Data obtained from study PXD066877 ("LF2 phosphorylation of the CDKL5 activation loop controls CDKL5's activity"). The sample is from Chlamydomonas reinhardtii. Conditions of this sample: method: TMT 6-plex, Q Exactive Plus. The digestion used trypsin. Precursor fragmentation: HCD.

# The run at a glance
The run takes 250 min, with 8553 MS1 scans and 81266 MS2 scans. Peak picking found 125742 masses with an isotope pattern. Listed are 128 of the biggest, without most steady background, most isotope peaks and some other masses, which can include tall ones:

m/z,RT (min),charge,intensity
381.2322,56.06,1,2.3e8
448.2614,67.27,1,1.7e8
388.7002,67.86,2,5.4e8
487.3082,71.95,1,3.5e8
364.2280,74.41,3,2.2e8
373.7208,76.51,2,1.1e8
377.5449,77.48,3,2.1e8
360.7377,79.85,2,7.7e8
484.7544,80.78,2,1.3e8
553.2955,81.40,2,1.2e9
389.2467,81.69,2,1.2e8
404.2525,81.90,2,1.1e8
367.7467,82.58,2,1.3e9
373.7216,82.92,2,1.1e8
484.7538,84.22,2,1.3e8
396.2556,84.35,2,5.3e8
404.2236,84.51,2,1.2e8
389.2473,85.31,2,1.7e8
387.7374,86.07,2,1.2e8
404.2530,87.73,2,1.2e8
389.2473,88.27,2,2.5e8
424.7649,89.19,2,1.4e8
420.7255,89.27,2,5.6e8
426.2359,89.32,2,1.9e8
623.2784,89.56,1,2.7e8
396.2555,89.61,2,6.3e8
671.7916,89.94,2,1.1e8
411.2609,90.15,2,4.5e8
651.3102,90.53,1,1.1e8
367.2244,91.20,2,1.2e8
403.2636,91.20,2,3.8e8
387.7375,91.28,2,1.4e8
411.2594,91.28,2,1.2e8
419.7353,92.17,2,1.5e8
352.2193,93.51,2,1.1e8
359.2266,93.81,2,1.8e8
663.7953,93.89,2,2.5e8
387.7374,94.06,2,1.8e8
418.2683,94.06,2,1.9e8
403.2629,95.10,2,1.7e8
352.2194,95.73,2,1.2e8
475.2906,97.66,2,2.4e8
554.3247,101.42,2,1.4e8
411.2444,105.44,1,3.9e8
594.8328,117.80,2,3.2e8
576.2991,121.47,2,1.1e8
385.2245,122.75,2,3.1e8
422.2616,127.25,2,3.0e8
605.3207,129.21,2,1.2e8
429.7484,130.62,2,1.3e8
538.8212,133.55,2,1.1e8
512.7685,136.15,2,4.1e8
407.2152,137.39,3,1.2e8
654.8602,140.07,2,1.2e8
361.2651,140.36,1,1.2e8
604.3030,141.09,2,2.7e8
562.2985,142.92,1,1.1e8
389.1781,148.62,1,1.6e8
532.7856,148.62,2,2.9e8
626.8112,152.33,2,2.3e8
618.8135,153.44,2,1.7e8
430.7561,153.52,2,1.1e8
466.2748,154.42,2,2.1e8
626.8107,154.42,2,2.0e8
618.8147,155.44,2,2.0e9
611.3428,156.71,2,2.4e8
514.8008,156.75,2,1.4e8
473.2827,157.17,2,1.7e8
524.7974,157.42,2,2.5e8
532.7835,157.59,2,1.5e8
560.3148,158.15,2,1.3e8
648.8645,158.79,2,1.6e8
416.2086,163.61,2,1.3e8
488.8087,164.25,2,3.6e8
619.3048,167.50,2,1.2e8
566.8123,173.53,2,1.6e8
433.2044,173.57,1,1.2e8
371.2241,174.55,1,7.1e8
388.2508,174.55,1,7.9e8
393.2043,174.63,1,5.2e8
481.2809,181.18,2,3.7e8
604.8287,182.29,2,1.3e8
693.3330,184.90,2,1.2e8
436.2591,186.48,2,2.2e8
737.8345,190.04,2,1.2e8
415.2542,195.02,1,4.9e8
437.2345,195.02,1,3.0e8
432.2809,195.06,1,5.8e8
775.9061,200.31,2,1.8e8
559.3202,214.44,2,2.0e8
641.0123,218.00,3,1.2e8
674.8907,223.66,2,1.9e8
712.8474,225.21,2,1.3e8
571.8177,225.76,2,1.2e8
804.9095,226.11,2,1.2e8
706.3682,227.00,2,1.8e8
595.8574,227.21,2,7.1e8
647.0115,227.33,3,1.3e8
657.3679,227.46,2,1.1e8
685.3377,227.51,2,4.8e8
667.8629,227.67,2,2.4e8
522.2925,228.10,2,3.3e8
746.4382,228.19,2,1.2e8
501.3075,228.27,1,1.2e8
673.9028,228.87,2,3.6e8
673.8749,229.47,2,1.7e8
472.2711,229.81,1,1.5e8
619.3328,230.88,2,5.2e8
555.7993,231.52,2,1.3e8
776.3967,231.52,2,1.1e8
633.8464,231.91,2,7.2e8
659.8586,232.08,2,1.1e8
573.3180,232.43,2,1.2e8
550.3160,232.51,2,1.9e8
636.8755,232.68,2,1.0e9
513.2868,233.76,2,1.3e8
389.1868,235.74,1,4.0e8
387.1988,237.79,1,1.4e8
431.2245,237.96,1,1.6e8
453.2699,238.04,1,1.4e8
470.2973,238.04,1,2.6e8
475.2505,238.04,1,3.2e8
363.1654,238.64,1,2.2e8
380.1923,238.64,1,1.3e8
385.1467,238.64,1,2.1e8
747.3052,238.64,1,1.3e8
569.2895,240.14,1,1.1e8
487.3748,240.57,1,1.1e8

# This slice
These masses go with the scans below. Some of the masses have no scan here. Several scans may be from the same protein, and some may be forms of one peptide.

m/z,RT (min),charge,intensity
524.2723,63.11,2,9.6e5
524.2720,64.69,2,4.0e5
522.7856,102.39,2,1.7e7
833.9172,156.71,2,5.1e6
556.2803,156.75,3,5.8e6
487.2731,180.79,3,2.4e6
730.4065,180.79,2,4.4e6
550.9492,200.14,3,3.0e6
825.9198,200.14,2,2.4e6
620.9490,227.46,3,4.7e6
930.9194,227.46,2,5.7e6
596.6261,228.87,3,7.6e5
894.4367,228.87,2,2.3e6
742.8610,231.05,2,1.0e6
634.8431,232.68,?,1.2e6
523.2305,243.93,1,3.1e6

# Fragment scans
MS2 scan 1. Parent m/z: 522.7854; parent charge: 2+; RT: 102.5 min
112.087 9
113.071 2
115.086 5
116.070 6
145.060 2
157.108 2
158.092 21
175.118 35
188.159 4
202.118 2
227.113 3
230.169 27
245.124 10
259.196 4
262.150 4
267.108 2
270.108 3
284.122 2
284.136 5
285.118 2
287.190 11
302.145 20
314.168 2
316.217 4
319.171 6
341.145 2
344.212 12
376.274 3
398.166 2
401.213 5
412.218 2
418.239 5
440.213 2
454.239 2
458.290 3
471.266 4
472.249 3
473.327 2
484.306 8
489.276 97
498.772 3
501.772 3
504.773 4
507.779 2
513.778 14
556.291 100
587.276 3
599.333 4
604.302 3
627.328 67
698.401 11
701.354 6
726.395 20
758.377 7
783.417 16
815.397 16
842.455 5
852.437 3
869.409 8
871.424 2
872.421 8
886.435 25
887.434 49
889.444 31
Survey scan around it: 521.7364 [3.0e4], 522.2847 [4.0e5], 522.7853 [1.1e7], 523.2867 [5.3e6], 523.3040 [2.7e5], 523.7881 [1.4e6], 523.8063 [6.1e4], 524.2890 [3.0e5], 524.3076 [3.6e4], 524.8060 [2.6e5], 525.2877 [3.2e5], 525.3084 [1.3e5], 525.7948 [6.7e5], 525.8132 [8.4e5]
Assignment: [TMT6plex]-GGPDAVGSR (prob. 0.99)
From: Uncharacterized protein (CHLRE_01g025400v5, A0A2K3E6E5)
Fragment assignments:
112.087 9 imm R-NH3
113.071 2 ?
115.086 5 ?
116.070 6 ?
145.060 2 internal GS
157.108 2 y1-H2O
158.092 21 y1-NH3
175.118 35 y1
188.159 4 ?
202.118 2 ?
227.113 3 ?
230.169 27 intact tag
245.124 10 y2-NH3
259.196 4 a1
262.150 4 y2
267.108 2 ?
270.108 3 internal GPD
284.122 2 internal PDA
284.136 5 ?
285.118 2 ?
287.190 11 b1
302.145 20 y3-NH3
314.168 2 ?
316.217 4 a2
319.171 6 y3
341.145 2 internal GPDA
344.212 12 b2
376.274 3 ?
398.166 2 ?
401.213 5 y4-NH3
412.218 2 ?
418.239 5 y4
440.213 2 internal PDAVG
454.239 2 ?
458.290 3 ?
471.266 4 y5-H2O
472.249 3 y5-NH3
473.327 2 ?
484.306 8 ?
489.276 97 y5
498.772 3 ?
501.772 3 ?
504.773 4 ?
507.779 2 ?
513.778 14 prec-H2O(2+)
556.291 100 b4
587.276 3 y6-NH3
599.333 4 a5
604.302 3 y6
627.328 67 b5
698.401 11 a6
701.354 6 y7
726.395 20 b6
758.377 7 y8
783.417 16 b7
815.397 16 ?
842.455 5 ?
852.437 3 b8-H2O
869.409 8 ?
871.424 2 ?
872.421 8 ?
886.435 25 ?
887.434 49 ?
889.444 31 ?

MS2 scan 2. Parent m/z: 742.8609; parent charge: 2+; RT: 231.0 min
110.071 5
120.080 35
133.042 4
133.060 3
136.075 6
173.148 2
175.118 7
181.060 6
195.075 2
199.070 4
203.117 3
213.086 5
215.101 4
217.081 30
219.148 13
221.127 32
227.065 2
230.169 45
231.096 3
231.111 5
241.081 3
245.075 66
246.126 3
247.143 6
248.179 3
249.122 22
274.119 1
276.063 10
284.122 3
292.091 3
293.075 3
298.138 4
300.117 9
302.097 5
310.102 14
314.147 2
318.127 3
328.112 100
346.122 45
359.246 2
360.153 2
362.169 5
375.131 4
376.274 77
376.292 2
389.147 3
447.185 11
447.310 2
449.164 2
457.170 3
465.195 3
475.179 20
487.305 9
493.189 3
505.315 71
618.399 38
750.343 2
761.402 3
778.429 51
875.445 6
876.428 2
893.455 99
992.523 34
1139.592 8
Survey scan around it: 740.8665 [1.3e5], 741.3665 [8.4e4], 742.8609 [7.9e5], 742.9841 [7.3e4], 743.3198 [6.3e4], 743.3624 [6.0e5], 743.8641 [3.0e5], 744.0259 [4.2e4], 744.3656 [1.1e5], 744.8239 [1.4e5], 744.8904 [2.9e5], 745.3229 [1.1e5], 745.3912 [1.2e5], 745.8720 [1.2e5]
Assignment: DETFVDC[Carbamidomethyl]LEK[TMT6plex] (prob. 0.99)
From: Uncharacterized protein (CHLRE_01g025400v5, A0A2K3E6E5)
Fragment assignments:
110.071 5 ?
120.080 35 imm F
133.042 4 imm C(cam)
133.060 3 ?
136.075 6 ?
173.148 2 ?
175.118 7 ?
181.060 6 ?
195.075 2 ?
199.070 4 ?
203.117 3 ?
213.086 5 internal ET-H2O
215.101 4 internal VD
217.081 30 a2
219.148 13 internal FV-CO
221.127 32 internal TF-CO
227.065 2 b2-H2O
230.169 45 intact tag
231.096 3 internal ET
231.111 5 internal TF-H2O
241.081 3 ?
245.075 66 b2
246.126 3 internal C[Carbamidomethyl]L-CO
247.143 6 internal FV
248.179 3 ?
249.122 22 internal TF
274.119 1 internal C[Carbamidomethyl]L
276.063 10 internal DC[Carbamidomethyl]
284.122 3 ?
292.091 3 ?
293.075 3 ?
298.138 4 ?
300.117 9 ?
302.097 5 ?
310.102 14 ?
314.147 2 ?
318.127 3 a3
328.112 100 b3-H2O
346.122 45 b3
359.246 2 y1-NH3
360.153 2 ?
362.169 5 internal FVD
375.131 4 internal VDC[Carbamidomethyl]
376.274 77 y1
376.292 2 ?
389.147 3 internal DC[Carbamidomethyl]L
447.185 11 ?
447.310 2 ?
449.164 2 ?
457.170 3 ?
465.195 3 a4
475.179 20 b4-H2O
487.305 9 y2-H2O
493.189 3 b4
505.315 71 y2
618.399 38 y3
750.343 2 ?
761.402 3 y4-NH3
778.429 51 y4
875.445 6 y5-H2O
876.428 2 y5-NH3
893.455 99 y5
992.523 34 y6
1139.592 8 y7

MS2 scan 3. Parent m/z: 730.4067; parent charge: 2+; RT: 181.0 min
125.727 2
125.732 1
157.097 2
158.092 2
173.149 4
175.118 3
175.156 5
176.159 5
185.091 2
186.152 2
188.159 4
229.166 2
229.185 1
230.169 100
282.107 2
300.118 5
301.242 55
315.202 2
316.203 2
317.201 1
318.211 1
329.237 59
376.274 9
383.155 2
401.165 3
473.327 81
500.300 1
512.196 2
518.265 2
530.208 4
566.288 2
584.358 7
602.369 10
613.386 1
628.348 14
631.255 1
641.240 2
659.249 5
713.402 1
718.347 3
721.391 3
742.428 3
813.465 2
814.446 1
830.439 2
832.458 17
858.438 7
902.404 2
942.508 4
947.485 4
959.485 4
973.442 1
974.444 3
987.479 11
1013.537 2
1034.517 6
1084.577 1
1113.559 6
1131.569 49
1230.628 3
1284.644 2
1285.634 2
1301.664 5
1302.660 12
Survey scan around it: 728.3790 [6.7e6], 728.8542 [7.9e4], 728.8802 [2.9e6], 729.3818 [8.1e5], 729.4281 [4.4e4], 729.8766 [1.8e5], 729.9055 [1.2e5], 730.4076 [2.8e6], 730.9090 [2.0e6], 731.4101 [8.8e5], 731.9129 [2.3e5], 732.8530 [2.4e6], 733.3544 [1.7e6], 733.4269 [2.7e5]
Assignment: [TMT6plex]-VPSDTEEPK[TMT6plex] (prob. 0.99)
From: Uncharacterized protein (CHLRE_01g025400v5, A0A2K3E6E5)
Fragment assignments:
125.727 2 ?
125.732 1 ?
157.097 2 internal PS-CO
158.092 2 ?
173.149 4 ?
175.118 3 ?
175.156 5 ?
176.159 5 ?
185.091 2 internal PS
186.152 2 ?
188.159 4 ?
229.166 2 ?
229.185 1 ?
230.169 100 intact tag
282.107 2 internal PSD-H2O
300.118 5 internal PSD
301.242 55 a1
315.202 2 ?
316.203 2 ?
317.201 1 ?
318.211 1 ?
329.237 59 b1
376.274 9 y1
383.155 2 ?
401.165 3 internal PSDT
473.327 81 y2
500.300 1 ?
512.196 2 ?
518.265 2 ?
530.208 4 internal PSDTE
566.288 2 y8(2+)
584.358 7 y3-H2O
602.369 10 y3
613.386 1 ?
628.348 14 b4
631.255 1 ?
641.240 2 ?
659.249 5 internal PSDTEE
713.402 1 y4-H2O
718.347 3 ?
721.391 3 prec-H2O(2+)
742.428 3 ?
813.465 2 ?
814.446 1 y5-H2O
830.439 2 a6
832.458 17 y5
858.438 7 b6
902.404 2 ?
942.508 4 ?
947.485 4 y6
959.485 4 a7
973.442 1 ?
974.444 3 ?
987.479 11 b7
1013.537 2 ?
1034.517 6 y7
1084.577 1 ?
1113.559 6 y8-H2O
1131.569 49 y8
1230.628 3 ?
1284.644 2 ?
1285.634 2 ?
1301.664 5 ?
1302.660 12 ?

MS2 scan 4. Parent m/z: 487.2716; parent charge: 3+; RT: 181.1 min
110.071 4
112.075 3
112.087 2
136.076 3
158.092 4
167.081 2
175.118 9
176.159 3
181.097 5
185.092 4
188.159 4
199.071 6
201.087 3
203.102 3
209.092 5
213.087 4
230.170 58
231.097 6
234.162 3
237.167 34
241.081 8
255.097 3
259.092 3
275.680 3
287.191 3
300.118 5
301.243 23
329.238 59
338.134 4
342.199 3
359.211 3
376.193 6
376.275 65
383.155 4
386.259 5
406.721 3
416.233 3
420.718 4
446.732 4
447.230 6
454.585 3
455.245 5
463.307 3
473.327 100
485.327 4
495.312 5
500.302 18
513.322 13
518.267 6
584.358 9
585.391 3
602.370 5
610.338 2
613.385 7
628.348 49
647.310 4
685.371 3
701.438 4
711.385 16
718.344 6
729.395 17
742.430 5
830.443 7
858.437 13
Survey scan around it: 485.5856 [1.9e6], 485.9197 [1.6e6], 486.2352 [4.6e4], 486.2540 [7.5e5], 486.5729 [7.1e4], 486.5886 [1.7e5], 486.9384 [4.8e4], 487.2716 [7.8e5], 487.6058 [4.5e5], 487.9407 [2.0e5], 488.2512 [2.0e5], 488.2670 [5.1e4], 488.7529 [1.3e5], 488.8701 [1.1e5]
Same neutral mass as scan 3, in a different charge state and at about the same time. Recurring here: that scan's b1, b4, b6, y1, y2 and y3.
Assignment: [TMT6plex]-VPSDTEEPK[TMT6plex] (prob. 0.99)
From: Uncharacterized protein (CHLRE_01g025400v5, A0A2K3E6E5)
Fragment assignments:
110.071 4 ?
112.075 3 ?
112.087 2 ?
136.076 3 ?
158.092 4 ?
167.081 2 internal PS-H2O
175.118 9 ?
176.159 3 ?
181.097 5 ?
185.092 4 internal PS
188.159 4 ?
199.071 6 ?
201.087 3 ?
203.102 3 internal TE-CO
209.092 5 ?
213.087 4 internal TE-H2O
230.170 58 intact tag
231.097 6 internal TE
234.162 3 ?
237.167 34 y2(2+)
241.081 8 internal EE-H2O
255.097 3 ?
259.092 3 internal EE
275.680 3 ?
287.191 3 ?
300.118 5 internal PSD
301.243 23 a1
329.238 59 b1
338.134 4 ?
342.199 3 ?
359.211 3 ?
376.193 6 ?
376.275 65 y1
383.155 4 ?
386.259 5 ?
406.721 3 ?
416.233 3 ?
420.718 4 ?
446.732 4 ?
447.230 6 ?
454.585 3 ?
455.245 5 ?
463.307 3 ?
473.327 100 y2
485.327 4 a3
495.312 5 b3-H2O
500.302 18 ?
513.322 13 b3
518.267 6 ?
584.358 9 y3-H2O
585.391 3 ?
602.370 5 y3
610.338 2 b4-H2O
613.385 7 ?
628.348 49 b4
647.310 4 ?
685.371 3 ?
701.438 4 ?
711.385 16 b5-H2O
718.344 6 ?
729.395 17 b5
742.430 5 ?
830.443 7 a6
858.437 13 b6

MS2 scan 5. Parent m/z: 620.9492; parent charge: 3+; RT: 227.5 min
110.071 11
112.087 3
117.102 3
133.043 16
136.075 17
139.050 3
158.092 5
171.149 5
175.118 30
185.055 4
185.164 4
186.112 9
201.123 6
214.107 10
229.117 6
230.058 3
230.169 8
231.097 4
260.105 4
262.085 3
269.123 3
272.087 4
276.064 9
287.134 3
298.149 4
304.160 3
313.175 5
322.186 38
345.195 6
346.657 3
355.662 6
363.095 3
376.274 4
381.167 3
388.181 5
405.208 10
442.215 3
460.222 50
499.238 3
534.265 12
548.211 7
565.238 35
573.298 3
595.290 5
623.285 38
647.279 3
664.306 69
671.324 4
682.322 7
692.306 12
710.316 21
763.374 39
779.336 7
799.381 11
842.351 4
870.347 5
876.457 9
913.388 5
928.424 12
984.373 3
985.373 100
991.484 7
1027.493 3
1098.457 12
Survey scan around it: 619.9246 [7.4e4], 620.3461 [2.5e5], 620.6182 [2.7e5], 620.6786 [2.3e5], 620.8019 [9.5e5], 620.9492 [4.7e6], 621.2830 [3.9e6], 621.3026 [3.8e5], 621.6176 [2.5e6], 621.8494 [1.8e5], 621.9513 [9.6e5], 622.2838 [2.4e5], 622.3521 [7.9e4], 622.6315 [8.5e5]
Assignment: [TMT6plex]-DDYSC[Carbamidomethyl]DLVVC[Carbamidomethyl]TER (prob. 0.99)
From: Uncharacterized protein (CHLRE_01g025400v5, A0A2K3E6E5)
Fragment assignments:
110.071 11 ?
112.087 3 imm R-NH3
117.102 3 ?
133.043 16 imm C(cam)
136.075 17 imm Y
139.050 3 ?
158.092 5 y1-NH3
171.149 5 ?
175.118 30 y1
185.055 4 ?
185.164 4 ?
186.112 9 ?
201.123 6 internal DL-CO
214.107 10 ?
229.117 6 internal DL
230.058 3 ?
230.169 8 intact tag
231.097 4 internal TE
260.105 4 internal VC[Carbamidomethyl]
262.085 3 internal C[Carbamidomethyl]T
269.123 3 ?
272.087 4 ?
276.064 9 internal C[Carbamidomethyl]D
287.134 3 y2-NH3
298.149 4 ?
304.160 3 y2
313.175 5 ?
322.186 38 ?
345.195 6 b1
346.657 3 ?
355.662 6 ?
363.095 3 internal SC[Carbamidomethyl]D
376.274 4 ?
381.167 3 ?
388.181 5 y3-NH3
405.208 10 y3
442.215 3 b2-H2O
460.222 50 b2
499.238 3 ?
534.265 12 ?
548.211 7 y4-NH3
565.238 35 y4
573.298 3 ?
595.290 5 a3
623.285 38 b3
647.279 3 y5-NH3
664.306 69 y5
671.324 4 ?
682.322 7 a4
692.306 12 b4-H2O
710.316 21 b4
763.374 39 y6
779.336 7 ?
799.381 11 ?
842.351 4 a5
870.347 5 b5
876.457 9 y7
913.388 5 ?
928.424 12 ?
984.373 3 ?
985.373 100 b6
991.484 7 y8
1027.493 3 ?
1098.457 12 b7

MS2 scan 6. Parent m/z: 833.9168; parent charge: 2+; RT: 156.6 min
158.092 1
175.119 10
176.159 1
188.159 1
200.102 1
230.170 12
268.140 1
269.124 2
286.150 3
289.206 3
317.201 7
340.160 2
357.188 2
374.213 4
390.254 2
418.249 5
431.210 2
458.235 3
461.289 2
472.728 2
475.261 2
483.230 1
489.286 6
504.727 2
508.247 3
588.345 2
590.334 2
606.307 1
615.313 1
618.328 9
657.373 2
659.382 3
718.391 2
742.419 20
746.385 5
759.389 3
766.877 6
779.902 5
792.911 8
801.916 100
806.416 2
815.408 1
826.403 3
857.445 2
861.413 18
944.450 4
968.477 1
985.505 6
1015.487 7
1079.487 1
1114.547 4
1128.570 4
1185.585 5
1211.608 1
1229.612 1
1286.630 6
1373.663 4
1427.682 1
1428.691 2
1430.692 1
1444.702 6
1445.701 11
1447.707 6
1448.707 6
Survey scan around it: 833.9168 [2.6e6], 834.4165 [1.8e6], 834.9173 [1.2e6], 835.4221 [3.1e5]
Assignment: [TMT6plex]-STAEQDM[Oxidation]ALTAQR (prob. 0.99)
From: Uncharacterized protein (CHLRE_01g025400v5, A0A2K3E6E5)
Fragment assignments:
158.092 1 y1-NH3
175.119 10 y1
176.159 1 ?
188.159 1 ?
200.102 1 ?
230.170 12 intact tag
268.140 1 ?
269.124 2 ?
286.150 3 y2-NH3
289.206 3 a1
317.201 7 b1
340.160 2 ?
357.188 2 y3-NH3
374.213 4 y3
390.254 2 a2
418.249 5 b2
431.210 2 ?
458.235 3 y4-NH3
461.289 2 a3
472.728 2 ?
475.261 2 y4
483.230 1 ?
489.286 6 b3
504.727 2 ?
508.247 3 ?
588.345 2 y5
590.334 2 a4
606.307 1 ?
615.313 1 ?
618.328 9 b4
657.373 2 ?
659.382 3 y6
718.391 2 a5
742.419 20 y7-CH4SO
746.385 5 b5
759.389 3 ?
766.877 6 ?
779.902 5 ?
792.911 8 ?
801.916 100 prec-CH4SO(2+)
806.416 2 y7
815.408 1 ?
826.403 3 ?
857.445 2 y8-CH4SO
861.413 18 b6
944.450 4 b7-CH4SO
968.477 1 ?
985.505 6 y9-CH4SO
1015.487 7 b8-CH4SO
1079.487 1 b8
1114.547 4 y10-CH4SO
1128.570 4 b9-CH4SO
1185.585 5 y11-CH4SO
1211.608 1 ?
1229.612 1 b10-CH4SO
1286.630 6 y12-CH4SO
1373.663 4 ?
1427.682 1 ?
1428.691 2 ?
1430.692 1 ?
1444.702 6 ?
1445.701 11 ?
1447.707 6 ?
1448.707 6 ?

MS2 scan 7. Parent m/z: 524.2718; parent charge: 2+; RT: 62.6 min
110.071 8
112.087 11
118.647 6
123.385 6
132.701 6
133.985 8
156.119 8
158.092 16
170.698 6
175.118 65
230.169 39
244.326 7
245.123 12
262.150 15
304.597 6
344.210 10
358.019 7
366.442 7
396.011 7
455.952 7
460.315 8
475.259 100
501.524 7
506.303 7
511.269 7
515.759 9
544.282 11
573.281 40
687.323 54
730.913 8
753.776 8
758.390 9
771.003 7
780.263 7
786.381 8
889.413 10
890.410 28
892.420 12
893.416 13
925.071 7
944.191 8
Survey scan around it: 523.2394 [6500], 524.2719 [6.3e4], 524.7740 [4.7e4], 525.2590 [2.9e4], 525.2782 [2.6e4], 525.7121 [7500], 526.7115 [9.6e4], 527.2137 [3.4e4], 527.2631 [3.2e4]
Assignment: [TMT6plex]-NNDNVSR (prob. 0.95)
From: Uncharacterized protein (CHLRE_01g025400v5, A0A2K3E6E5)
Fragment assignments:
110.071 8 ?
112.087 11 imm R-NH3
118.647 6 ?
123.385 6 ?
132.701 6 ?
133.985 8 ?
156.119 8 ?
158.092 16 y1-NH3
170.698 6 ?
175.118 65 y1
230.169 39 intact tag
244.326 7 ?
245.123 12 y2-NH3
262.150 15 y2
304.597 6 ?
344.210 10 b1
358.019 7 ?
366.442 7 ?
396.011 7 ?
455.952 7 ?
460.315 8 ?
475.259 100 y4
501.524 7 ?
506.303 7 ?
511.269 7 ?
515.759 9 prec-NH3(2+)
544.282 11 ?
573.281 40 b3
687.323 54 b4
730.913 8 ?
753.776 8 ?
758.390 9 a5
771.003 7 ?
780.263 7 ?
786.381 8 b5
889.413 10 ?
890.410 28 ?
892.420 12 ?
893.416 13 ?
925.071 7 ?
944.191 8 ?

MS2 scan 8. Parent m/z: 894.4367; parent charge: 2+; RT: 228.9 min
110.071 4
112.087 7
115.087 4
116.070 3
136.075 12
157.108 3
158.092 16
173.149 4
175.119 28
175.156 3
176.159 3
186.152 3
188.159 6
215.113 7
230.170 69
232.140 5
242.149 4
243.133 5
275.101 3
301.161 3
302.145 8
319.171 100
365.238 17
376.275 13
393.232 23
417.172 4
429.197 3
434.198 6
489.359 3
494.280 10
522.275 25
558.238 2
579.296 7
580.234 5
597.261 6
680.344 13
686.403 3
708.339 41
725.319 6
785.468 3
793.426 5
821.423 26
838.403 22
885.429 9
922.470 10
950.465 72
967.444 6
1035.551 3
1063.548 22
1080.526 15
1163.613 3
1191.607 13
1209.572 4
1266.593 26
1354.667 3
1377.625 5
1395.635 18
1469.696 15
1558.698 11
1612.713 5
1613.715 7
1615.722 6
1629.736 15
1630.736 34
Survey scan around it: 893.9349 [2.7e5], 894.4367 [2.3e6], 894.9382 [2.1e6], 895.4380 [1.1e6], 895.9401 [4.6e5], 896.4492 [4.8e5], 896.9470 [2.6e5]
Assignment: [TMT6plex]-YEGELEIQYDSGR (prob. 0.99)
From: Uncharacterized protein (CHLRE_01g025400v5, A0A2K3E6E5)
Fragment assignments:
110.071 4 ?
112.087 7 imm R-NH3
115.087 4 ?
116.070 3 ?
136.075 12 imm Y
157.108 3 y1-H2O
158.092 16 y1-NH3
173.149 4 ?
175.119 28 y1
175.156 3 ?
176.159 3 ?
186.152 3 ?
188.159 6 ?
215.113 7 y2-NH3
230.170 69 intact tag
232.140 5 y2
242.149 4 internal IQ
243.133 5 internal EL
275.101 3 ?
301.161 3 y3-H2O
302.145 8 y3-NH3
319.171 100 y3
365.238 17 a1
376.275 13 ?
393.232 23 b1
417.172 4 y4-NH3
429.197 3 internal EGEL
434.198 6 y4
489.359 3 ?
494.280 10 a2
522.275 25 b2
558.238 2 ?
579.296 7 b3
580.234 5 y5-NH3
597.261 6 y5
680.344 13 a4
686.403 3 ?
708.339 41 b4
725.319 6 y6
785.468 3 ?
793.426 5 a5
821.423 26 b5
838.403 22 y7
885.429 9 prec-H2O(2+)
922.470 10 a6
950.465 72 b6
967.444 6 y8
1035.551 3 a7
1063.548 22 b7
1080.526 15 y9
1163.613 3 a8
1191.607 13 b8
1209.572 4 y10
1266.593 26 y11
1354.667 3 b9
1377.625 5 y12-H2O
1395.635 18 y12
1469.696 15 b10
1558.698 11 ?
1612.713 5 ?
1613.715 7 ?
1615.722 6 ?
1629.736 15 ?
1630.736 34 ?

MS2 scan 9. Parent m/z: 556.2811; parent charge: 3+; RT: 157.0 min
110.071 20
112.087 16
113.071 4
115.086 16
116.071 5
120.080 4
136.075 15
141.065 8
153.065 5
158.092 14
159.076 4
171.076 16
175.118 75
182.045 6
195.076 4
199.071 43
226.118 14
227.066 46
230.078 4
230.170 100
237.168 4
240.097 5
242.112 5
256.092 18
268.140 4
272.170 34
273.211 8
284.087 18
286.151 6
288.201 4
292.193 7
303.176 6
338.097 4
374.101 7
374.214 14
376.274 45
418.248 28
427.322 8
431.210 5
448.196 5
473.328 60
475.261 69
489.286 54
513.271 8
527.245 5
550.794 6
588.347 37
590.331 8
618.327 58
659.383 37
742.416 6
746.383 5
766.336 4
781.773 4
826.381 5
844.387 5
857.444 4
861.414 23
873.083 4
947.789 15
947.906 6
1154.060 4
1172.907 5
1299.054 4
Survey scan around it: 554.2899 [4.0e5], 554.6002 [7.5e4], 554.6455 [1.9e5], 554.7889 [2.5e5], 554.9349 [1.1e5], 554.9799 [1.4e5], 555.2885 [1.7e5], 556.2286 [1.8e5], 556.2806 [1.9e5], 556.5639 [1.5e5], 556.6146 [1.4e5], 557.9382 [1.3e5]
Same neutral mass as scan 6, in a different charge state and at about the same time. Shared peaks include that scan's b4, b5, b6, y1, y3, y4, y5 and y6.
Assignment: [TMT6plex]-STAEQDM[Oxidation]ALTAQR (prob. 0.99)
From: Uncharacterized protein (CHLRE_01g025400v5, A0A2K3E6E5)
Fragment assignments:
110.071 20 ?
112.087 16 imm R-NH3
113.071 4 ?
115.086 16 ?
116.071 5 ?
120.080 4 ?
136.075 15 ?
141.065 8 ?
153.065 5 ?
158.092 14 y1-NH3
159.076 4 ?
171.076 16 ?
175.118 75 y1
182.045 6 ?
195.076 4 ?
199.071 43 ?
226.118 14 ?
227.066 46 ?
230.078 4 ?
230.170 100 intact tag
237.168 4 ?
240.097 5 ?
242.112 5 ?
256.092 18 ?
268.140 4 ?
272.170 34 ?
273.211 8 ?
284.087 18 ?
286.151 6 y2-NH3
288.201 4 ?
292.193 7 ?
303.176 6 y2
338.097 4 ?
374.101 7 ?
374.214 14 y3
376.274 45 ?
418.248 28 b2
427.322 8 ?
431.210 5 ?
448.196 5 ?
473.328 60 ?
475.261 69 y4
489.286 54 b3
513.271 8 ?
527.245 5 ?
550.794 6 ?
588.347 37 y5
590.331 8 a4
618.327 58 b4
659.383 37 y6
742.416 6 y7-CH4SO
746.383 5 b5
766.336 4 ?
781.773 4 ?
826.381 5 ?
844.387 5 b6-NH3
857.444 4 y8-CH4SO
861.414 23 b6
873.083 4 ?
947.789 15 ?
947.906 6 ?
1154.060 4 ?
1172.907 5 ?
1299.054 4 ?

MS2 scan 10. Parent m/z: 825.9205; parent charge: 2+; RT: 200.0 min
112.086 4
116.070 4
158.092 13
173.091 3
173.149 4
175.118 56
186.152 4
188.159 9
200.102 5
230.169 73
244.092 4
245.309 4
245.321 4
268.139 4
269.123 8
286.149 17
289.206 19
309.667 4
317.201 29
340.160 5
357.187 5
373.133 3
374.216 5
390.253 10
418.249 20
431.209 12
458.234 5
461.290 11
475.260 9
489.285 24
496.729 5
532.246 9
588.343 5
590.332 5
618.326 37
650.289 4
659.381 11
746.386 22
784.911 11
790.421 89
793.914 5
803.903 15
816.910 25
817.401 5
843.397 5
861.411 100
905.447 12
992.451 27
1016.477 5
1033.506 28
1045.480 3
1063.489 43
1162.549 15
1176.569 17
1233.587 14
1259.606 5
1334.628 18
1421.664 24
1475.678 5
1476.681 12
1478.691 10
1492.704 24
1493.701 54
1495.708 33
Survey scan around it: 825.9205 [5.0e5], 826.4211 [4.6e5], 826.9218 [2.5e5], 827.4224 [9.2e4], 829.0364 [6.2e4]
Compared with scan 6, this peptide measures about 15.99 Da lighter. The peaks in common include scan 6's b4, b5, b6, y1, y3, y4, y5 and y6. Moved by the same mass: scan 6's b8 to 1063.489, y7 to 790.421.
Assignment: [TMT6plex]-STAEQDMALTAQR (prob. 0.99)
From: Uncharacterized protein (CHLRE_01g025400v5, A0A2K3E6E5)
Fragment assignments:
112.086 4 imm R-NH3
116.070 4 ?
158.092 13 y1-NH3
173.091 3 internal TA
173.149 4 ?
175.118 56 y1
186.152 4 ?
188.159 9 ?
200.102 5 internal AQ
230.169 73 intact tag
244.092 4 internal QD
245.309 4 ?
245.321 4 ?
268.139 4 ?
269.123 8 ?
286.149 17 y2-NH3
289.206 19 a1
309.667 4 ?
317.201 29 b1
340.160 5 ?
357.187 5 y3-NH3
373.133 3 internal EQD
374.216 5 y3
390.253 10 a2
418.249 20 b2
431.209 12 ?
458.234 5 y4-NH3
461.290 11 a3
475.260 9 y4
489.285 24 b3
496.729 5 ?
532.246 9 ?
588.343 5 y5
590.332 5 a4
618.326 37 b4
650.289 4 ?
659.381 11 y6
746.386 22 b5
784.911 11 ?
790.421 89 y7
793.914 5 ?
803.903 15 ?
816.910 25 prec-H2O(2+)
817.401 5 prec-NH3(2+)
843.397 5 b6-H2O
861.411 100 b6
905.447 12 y8
992.451 27 b7
1016.477 5 y9-NH3
1033.506 28 y9
1045.480 3 b8-H2O
1063.489 43 b8
1162.549 15 y10
1176.569 17 b9
1233.587 14 y11
1259.606 5 b10-H2O
1334.628 18 y12
1421.664 24 ?
1475.678 5 ?
1476.681 12 ?
1478.691 10 ?
1492.704 24 ?
1493.701 54 ?
1495.708 33 ?

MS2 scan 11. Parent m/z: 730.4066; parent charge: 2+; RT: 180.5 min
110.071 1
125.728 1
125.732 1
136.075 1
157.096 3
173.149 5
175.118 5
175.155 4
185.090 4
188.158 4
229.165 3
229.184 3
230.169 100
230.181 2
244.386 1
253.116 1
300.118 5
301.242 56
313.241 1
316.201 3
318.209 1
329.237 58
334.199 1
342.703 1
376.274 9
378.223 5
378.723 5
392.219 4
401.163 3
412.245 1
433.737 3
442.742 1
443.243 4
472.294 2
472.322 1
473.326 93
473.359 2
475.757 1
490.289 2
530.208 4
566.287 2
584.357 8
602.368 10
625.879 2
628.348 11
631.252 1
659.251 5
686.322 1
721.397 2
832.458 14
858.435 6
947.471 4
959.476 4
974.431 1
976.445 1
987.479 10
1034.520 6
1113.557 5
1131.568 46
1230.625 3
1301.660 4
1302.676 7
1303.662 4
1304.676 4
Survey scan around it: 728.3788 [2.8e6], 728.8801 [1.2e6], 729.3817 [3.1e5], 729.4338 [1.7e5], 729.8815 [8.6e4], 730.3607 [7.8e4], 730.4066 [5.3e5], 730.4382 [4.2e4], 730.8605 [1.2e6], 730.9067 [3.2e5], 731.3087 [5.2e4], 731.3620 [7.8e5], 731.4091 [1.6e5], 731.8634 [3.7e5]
Same precursor as scan 3. Recurring here: that scan's b7, y1, y2, y3, y5, y7, y8 and y8(2+).
Assignment: [TMT6plex]-VPSDTEEPK[TMT6plex] (prob. 0.99)
From: Uncharacterized protein (CHLRE_01g025400v5, A0A2K3E6E5)
Fragment assignments:
110.071 1 ?
125.728 1 ?
125.732 1 ?
136.075 1 ?
157.096 3 internal PS-CO
173.149 5 ?
175.118 5 ?
175.155 4 ?
185.090 4 internal PS
188.158 4 ?
229.165 3 ?
229.184 3 ?
230.169 100 intact tag
230.181 2 ?
244.386 1 ?
253.116 1 ?
300.118 5 internal PSD
301.242 56 a1
313.241 1 ?
316.201 3 ?
318.209 1 ?
329.237 58 b1
334.199 1 ?
342.703 1 ?
376.274 9 y1
378.223 5 ?
378.723 5 ?
392.219 4 ?
401.163 3 internal PSDT
412.245 1 ?
433.737 3 ?
442.742 1 ?
443.243 4 ?
472.294 2 ?
472.322 1 ?
473.326 93 y2
473.359 2 ?
475.757 1 ?
490.289 2 ?
530.208 4 internal PSDTE
566.287 2 y8(2+)
584.357 8 y3-H2O
602.368 10 y3
625.879 2 ?
628.348 11 b4
631.252 1 ?
659.251 5 internal PSDTEE
686.322 1 ?
721.397 2 prec-H2O(2+)
832.458 14 y5
858.435 6 b6
947.471 4 ?
959.476 4 ?
974.431 1 ?
976.445 1 ?
987.479 10 b7
1034.520 6 y7
1113.557 5 y8-H2O
1131.568 46 y8
1230.625 3 ?
1301.660 4 ?
1302.676 7 ?
1303.662 4 ?
1304.676 4 ?

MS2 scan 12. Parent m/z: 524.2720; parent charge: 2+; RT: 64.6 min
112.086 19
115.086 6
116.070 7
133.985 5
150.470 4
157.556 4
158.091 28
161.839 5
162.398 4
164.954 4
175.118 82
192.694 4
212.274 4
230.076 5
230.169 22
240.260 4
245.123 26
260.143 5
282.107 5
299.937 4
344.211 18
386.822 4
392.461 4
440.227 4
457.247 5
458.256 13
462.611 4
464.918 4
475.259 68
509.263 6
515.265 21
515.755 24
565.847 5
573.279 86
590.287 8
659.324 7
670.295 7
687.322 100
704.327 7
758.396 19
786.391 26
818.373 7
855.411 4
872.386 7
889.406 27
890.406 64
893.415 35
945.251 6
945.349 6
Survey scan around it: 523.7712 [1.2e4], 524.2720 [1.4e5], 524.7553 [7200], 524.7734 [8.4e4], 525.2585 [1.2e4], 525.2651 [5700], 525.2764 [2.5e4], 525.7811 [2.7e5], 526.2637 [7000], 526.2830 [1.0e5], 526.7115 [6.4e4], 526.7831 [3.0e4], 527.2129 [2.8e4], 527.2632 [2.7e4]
Same precursor as scan 7, but 2 min later. Recurring here: scan 7's b1, b3, b4, b5, y1 and y4.
Assignment: [TMT6plex]-NNDNVSR (prob. 0.99)
From: Uncharacterized protein (CHLRE_01g025400v5, A0A2K3E6E5)
Fragment assignments:
112.086 19 imm R-NH3
115.086 6 ?
116.070 7 ?
133.985 5 ?
150.470 4 ?
157.556 4 ?
158.091 28 y1-NH3
161.839 5 ?
162.398 4 ?
164.954 4 ?
175.118 82 y1
192.694 4 ?
212.274 4 ?
230.076 5 internal ND
230.169 22 intact tag
240.260 4 ?
245.123 26 y2-NH3
260.143 5 ?
282.107 5 ?
299.937 4 ?
344.211 18 b1
386.822 4 ?
392.461 4 ?
440.227 4 ?
457.247 5 y4-H2O
458.256 13 b2
462.611 4 ?
464.918 4 ?
475.259 68 y4
509.263 6 ?
515.265 21 prec-H2O(2+)
515.755 24 prec-NH3(2+)
565.847 5 ?
573.279 86 b3
590.287 8 y5
659.324 7 a4
670.295 7 b4-NH3
687.322 100 b4
704.327 7 y6
758.396 19 a5
786.391 26 b5
818.373 7 ?
855.411 4 b6-H2O
872.386 7 ?
889.406 27 ?
890.406 64 ?
893.415 35 ?
945.251 6 ?
945.349 6 ?

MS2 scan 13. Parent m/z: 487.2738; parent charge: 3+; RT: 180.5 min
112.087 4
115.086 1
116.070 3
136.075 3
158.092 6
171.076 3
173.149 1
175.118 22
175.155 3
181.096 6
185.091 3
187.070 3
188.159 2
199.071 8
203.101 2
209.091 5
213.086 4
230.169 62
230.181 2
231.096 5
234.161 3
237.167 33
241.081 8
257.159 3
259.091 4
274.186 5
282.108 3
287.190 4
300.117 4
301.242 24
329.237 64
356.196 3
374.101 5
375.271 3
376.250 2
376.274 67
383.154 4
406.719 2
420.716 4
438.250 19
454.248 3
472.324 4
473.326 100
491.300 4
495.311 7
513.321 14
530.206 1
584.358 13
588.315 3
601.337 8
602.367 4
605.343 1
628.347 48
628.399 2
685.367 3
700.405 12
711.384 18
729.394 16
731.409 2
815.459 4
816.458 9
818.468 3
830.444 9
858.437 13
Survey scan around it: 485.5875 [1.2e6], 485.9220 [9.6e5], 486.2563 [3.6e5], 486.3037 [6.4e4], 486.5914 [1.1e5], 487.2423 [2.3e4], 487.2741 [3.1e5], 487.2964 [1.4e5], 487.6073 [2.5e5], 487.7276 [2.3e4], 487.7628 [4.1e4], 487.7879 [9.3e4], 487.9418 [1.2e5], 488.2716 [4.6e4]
Same neutral mass as scan 3, at another charge and at about the same time. Recurring here: that scan's b1, b4, b6, y1, y2 and y3.
Assignment: [TMT6plex]-VPSDTEEPK[TMT6plex] (prob. 0.99)
From: Uncharacterized protein (CHLRE_01g025400v5, A0A2K3E6E5)
Fragment assignments:
112.087 4 ?
115.086 1 ?
116.070 3 ?
136.075 3 ?
158.092 6 ?
171.076 3 ?
173.149 1 ?
175.118 22 ?
175.155 3 ?
181.096 6 ?
185.091 3 internal PS
187.070 3 ?
188.159 2 ?
199.071 8 ?
203.101 2 internal TE-CO
209.091 5 ?
213.086 4 internal TE-H2O
230.169 62 intact tag
230.181 2 ?
231.096 5 internal TE
234.161 3 ?
237.167 33 y2(2+)
241.081 8 internal EE-H2O
257.159 3 ?
259.091 4 internal EE
274.186 5 ?
282.108 3 internal PSD-H2O
287.190 4 ?
300.117 4 internal PSD
301.242 24 a1
329.237 64 b1
356.196 3 ?
374.101 5 ?
375.271 3 ?
376.250 2 ?
376.274 67 y1
383.154 4 ?
406.719 2 ?
420.716 4 ?
438.250 19 ?
454.248 3 ?
472.324 4 ?
473.326 100 y2
491.300 4 ?
495.311 7 b3-H2O
513.321 14 b3
530.206 1 internal PSDTE
584.358 13 y3-H2O
588.315 3 ?
601.337 8 ?
602.367 4 y3
605.343 1 ?
628.347 48 b4
628.399 2 ?
685.367 3 ?
700.405 12 ?
711.384 18 b5-H2O
729.394 16 b5
731.409 2 y4
815.459 4 ?
816.458 9 ?
818.468 3 ?
830.444 9 a6
858.437 13 b6

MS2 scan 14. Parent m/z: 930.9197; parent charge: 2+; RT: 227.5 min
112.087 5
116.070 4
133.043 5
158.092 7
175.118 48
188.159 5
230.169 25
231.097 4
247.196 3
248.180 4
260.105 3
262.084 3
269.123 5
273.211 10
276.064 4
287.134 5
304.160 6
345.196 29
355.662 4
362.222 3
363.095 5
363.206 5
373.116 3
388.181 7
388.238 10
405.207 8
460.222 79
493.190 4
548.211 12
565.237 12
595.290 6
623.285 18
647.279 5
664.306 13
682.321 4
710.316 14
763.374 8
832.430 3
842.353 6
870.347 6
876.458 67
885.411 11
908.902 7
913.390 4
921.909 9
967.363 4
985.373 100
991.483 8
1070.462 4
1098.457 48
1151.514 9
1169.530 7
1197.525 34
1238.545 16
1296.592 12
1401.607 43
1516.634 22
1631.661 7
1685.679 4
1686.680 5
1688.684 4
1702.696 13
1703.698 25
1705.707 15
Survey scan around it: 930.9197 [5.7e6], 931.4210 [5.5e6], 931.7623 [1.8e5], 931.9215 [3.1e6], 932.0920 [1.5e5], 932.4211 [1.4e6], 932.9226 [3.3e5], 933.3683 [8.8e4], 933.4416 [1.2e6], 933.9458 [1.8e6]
The same neutral mass as scan 5, at another charge and at about the same time. Recurring here: scan 5's y1, y2, y3, y4, y5, y6, y7 and y8.
Assignment: [TMT6plex]-DDYSC[Carbamidomethyl]DLVVC[Carbamidomethyl]TER (prob. 0.99)
From: Uncharacterized protein (CHLRE_01g025400v5, A0A2K3E6E5)
Fragment assignments:
112.087 5 imm R-NH3
116.070 4 ?
133.043 5 imm C(cam)
158.092 7 y1-NH3
175.118 48 y1
188.159 5 ?
230.169 25 intact tag
231.097 4 internal TE
247.196 3 ?
248.180 4 ?
260.105 3 internal VC[Carbamidomethyl]
262.084 3 internal C[Carbamidomethyl]T
269.123 5 ?
273.211 10 ?
276.064 4 internal C[Carbamidomethyl]D
287.134 5 y2-NH3
304.160 6 y2
345.196 29 b1
355.662 4 ?
362.222 3 ?
363.095 5 internal SC[Carbamidomethyl]D
363.206 5 ?
373.116 3 ?
388.181 7 y3-NH3
388.238 10 ?
405.207 8 y3
460.222 79 b2
493.190 4 ?
548.211 12 y4-NH3
565.237 12 y4
595.290 6 a3
623.285 18 b3
647.279 5 y5-NH3
664.306 13 y5
682.321 4 a4
710.316 14 b4
763.374 8 y6
832.430 3 ?
842.353 6 a5
870.347 6 b5
876.458 67 y7
885.411 11 ?
908.902 7 ?
913.390 4 ?
921.909 9 prec-H2O(2+)
967.363 4 b6-H2O
985.373 100 b6
991.483 8 y8
1070.462 4 a7
1098.457 48 b7
1151.514 9 y9
1169.530 7 a8
1197.525 34 b8
1238.545 16 y10
1296.592 12 b9
1401.607 43 y11
1516.634 22 y12
1631.661 7 ?
1685.679 4 ?
1686.680 5 ?
1688.684 4 ?
1702.696 13 ?
1703.698 25 ?
1705.707 15 ?

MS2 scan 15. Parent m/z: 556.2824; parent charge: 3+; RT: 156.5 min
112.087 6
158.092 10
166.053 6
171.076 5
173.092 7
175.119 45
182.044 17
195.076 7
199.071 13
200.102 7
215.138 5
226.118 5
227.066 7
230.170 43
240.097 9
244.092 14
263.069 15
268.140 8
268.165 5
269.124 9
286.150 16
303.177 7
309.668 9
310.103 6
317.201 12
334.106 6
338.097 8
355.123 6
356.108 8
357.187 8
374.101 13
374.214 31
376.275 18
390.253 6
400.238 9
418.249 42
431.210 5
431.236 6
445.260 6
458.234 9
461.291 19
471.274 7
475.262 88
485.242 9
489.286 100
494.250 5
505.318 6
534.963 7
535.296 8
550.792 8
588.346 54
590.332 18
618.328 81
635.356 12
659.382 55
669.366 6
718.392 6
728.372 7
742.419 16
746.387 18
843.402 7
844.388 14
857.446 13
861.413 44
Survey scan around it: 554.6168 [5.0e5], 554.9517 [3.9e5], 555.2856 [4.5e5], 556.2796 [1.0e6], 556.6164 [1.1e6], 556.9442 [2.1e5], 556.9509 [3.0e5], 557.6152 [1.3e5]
The same precursor as scan 9. Recurring here: scan 9's b5, b6, y1, y2, y3, y4, y5 and y6.
Assignment: [TMT6plex]-STAEQDM[Oxidation]ALTAQR (prob. 0.99)
From: Uncharacterized protein (CHLRE_01g025400v5, A0A2K3E6E5)
Fragment assignments:
112.087 6 imm R-NH3
158.092 10 y1-NH3
166.053 6 ?
171.076 5 ?
173.092 7 internal TA
175.119 45 y1
182.044 17 ?
195.076 7 ?
199.071 13 ?
200.102 7 internal AQ
215.138 5 internal LT
226.118 5 ?
227.066 7 ?
230.170 43 intact tag
240.097 9 ?
244.092 14 internal QD
263.069 15 internal DM[Oxidation]
268.140 8 ?
268.165 5 ?
269.124 9 ?
286.150 16 y2-NH3
303.177 7 y2
309.668 9 ?
310.103 6 ?
317.201 12 b1
334.106 6 internal DM[Oxidation]A
338.097 8 ?
355.123 6 ?
356.108 8 ?
357.187 8 y3-NH3
374.101 13 ?
374.214 31 y3
376.275 18 ?
390.253 6 a2
400.238 9 b2-H2O
418.249 42 b2
431.210 5 ?
431.236 6 ?
445.260 6 ?
458.234 9 y4-NH3
461.291 19 a3
471.274 7 b3-H2O
475.262 88 y4
485.242 9 ?
489.286 100 b3
494.250 5 ?
505.318 6 ?
534.963 7 ?
535.296 8 ?
550.792 8 ?
588.346 54 y5
590.332 18 a4
618.328 81 b4
635.356 12 ?
659.382 55 y6
669.366 6 ?
718.392 6 a5
728.372 7 b5-H2O
742.419 16 y7-CH4SO
746.387 18 b5
843.402 7 b6-H2O
844.388 14 b6-NH3
857.446 13 y8-CH4SO
861.413 44 b6

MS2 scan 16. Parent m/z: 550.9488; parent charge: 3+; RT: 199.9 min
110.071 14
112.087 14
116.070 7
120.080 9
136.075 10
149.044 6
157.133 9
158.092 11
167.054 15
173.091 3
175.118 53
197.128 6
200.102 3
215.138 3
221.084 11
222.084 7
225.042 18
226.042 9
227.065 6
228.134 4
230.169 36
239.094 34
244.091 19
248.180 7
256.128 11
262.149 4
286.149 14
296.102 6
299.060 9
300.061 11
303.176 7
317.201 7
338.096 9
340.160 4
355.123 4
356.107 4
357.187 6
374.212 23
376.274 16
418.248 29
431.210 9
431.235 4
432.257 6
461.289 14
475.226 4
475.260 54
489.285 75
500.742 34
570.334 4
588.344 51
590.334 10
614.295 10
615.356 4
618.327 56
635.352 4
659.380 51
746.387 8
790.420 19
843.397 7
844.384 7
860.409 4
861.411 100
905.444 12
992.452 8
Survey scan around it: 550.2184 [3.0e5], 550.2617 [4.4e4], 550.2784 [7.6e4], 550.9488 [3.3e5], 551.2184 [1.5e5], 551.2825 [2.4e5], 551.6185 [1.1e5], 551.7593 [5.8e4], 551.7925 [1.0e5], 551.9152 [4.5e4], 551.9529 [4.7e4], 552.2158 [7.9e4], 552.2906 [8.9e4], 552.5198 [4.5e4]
Same neutral mass as scan 10, at another charge and at about the same time. Recurring here: that scan's b7, y1, y3, y4, y5, y6, y7 and y8.
Assignment: [TMT6plex]-STAEQDMALTAQR (prob. 0.99)
From: Uncharacterized protein (CHLRE_01g025400v5, A0A2K3E6E5)
Fragment assignments:
110.071 14 ?
112.087 14 imm R-NH3
116.070 7 ?
120.080 9 ?
136.075 10 ?
149.044 6 ?
157.133 9 ?
158.092 11 y1-NH3
167.054 15 ?
173.091 3 internal TA
175.118 53 y1
197.128 6 internal LT-H2O
200.102 3 internal AQ
215.138 3 internal LT
221.084 11 ?
222.084 7 ?
225.042 18 ?
226.042 9 ?
227.065 6 ?
228.134 4 ?
230.169 36 intact tag
239.094 34 ?
244.091 19 internal QD
248.180 7 ?
256.128 11 ?
262.149 4 ?
286.149 14 y2-NH3
296.102 6 ?
299.060 9 ?
300.061 11 ?
303.176 7 y2
317.201 7 b1
338.096 9 ?
340.160 4 ?
355.123 4 ?
356.107 4 ?
357.187 6 y3-NH3
374.212 23 y3
376.274 16 ?
418.248 29 b2
431.210 9 ?
431.235 4 ?
432.257 6 ?
461.289 14 a3
475.226 4 ?
475.260 54 y4
489.285 75 b3
500.742 34 ?
570.334 4 y5-H2O
588.344 51 y5
590.334 10 a4
614.295 10 ?
615.356 4 ?
618.327 56 b4
635.352 4 ?
659.380 51 y6
746.387 8 b5
790.420 19 y7
843.397 7 b6-H2O
844.384 7 b6-NH3
860.409 4 ?
861.411 100 b6
905.444 12 y8
992.452 8 b7

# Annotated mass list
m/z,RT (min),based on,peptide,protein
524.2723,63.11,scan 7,[TMT6plex]-NNDNVSR,Uncharacterized protein (A0A2K3E6E5)
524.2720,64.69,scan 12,[TMT6plex]-NNDNVSR,Uncharacterized protein (A0A2K3E6E5)
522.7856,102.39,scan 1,[TMT6plex]-GGPDAVGSR,Uncharacterized protein (A0A2K3E6E5)
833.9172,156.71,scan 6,[TMT6plex]-STAEQDM[Oxidation]ALTAQR,Uncharacterized protein (A0A2K3E6E5)
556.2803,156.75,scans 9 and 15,[TMT6plex]-STAEQDM[Oxidation]ALTAQR,Uncharacterized protein (A0A2K3E6E5)
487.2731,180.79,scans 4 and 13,[TMT6plex]-VPSDTEEPK[TMT6plex],Uncharacterized protein (A0A2K3E6E5)
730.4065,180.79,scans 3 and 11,[TMT6plex]-VPSDTEEPK[TMT6plex],Uncharacterized protein (A0A2K3E6E5)
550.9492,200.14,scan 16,[TMT6plex]-STAEQDMALTAQR,Uncharacterized protein (A0A2K3E6E5)
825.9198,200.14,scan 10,[TMT6plex]-STAEQDMALTAQR,Uncharacterized protein (A0A2K3E6E5)
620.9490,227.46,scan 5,[TMT6plex]-DDYSC[Carbamidomethyl]DLVVC[Carbamidomethyl]TER,Uncharacterized protein (A0A2K3E6E5)
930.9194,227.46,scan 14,[TMT6plex]-DDYSC[Carbamidomethyl]DLVVC[Carbamidomethyl]TER,Uncharacterized protein (A0A2K3E6E5)
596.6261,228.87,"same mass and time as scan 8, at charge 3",[TMT6plex]-YEGELEIQYDSGR,Uncharacterized protein (A0A2K3E6E5)
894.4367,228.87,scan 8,[TMT6plex]-YEGELEIQYDSGR,Uncharacterized protein (A0A2K3E6E5)
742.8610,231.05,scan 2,DETFVDC[Carbamidomethyl]LEK[TMT6plex],Uncharacterized protein (A0A2K3E6E5)
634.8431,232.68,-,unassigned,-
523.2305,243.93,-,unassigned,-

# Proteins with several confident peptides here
- Scans 1, 2, 3, 4, 5, 6, 7, 8, 9, 10, 11, 12, 13, 14, 15 and 16: 7 peptides of Uncharacterized protein (CHLRE_01g025400v5, A0A2K3E6E5). These scans cover residues 113-119, 166-178, 264-276, 331-343, 608-616, 1374-1383 and 1436-1444 of its 4929 residues.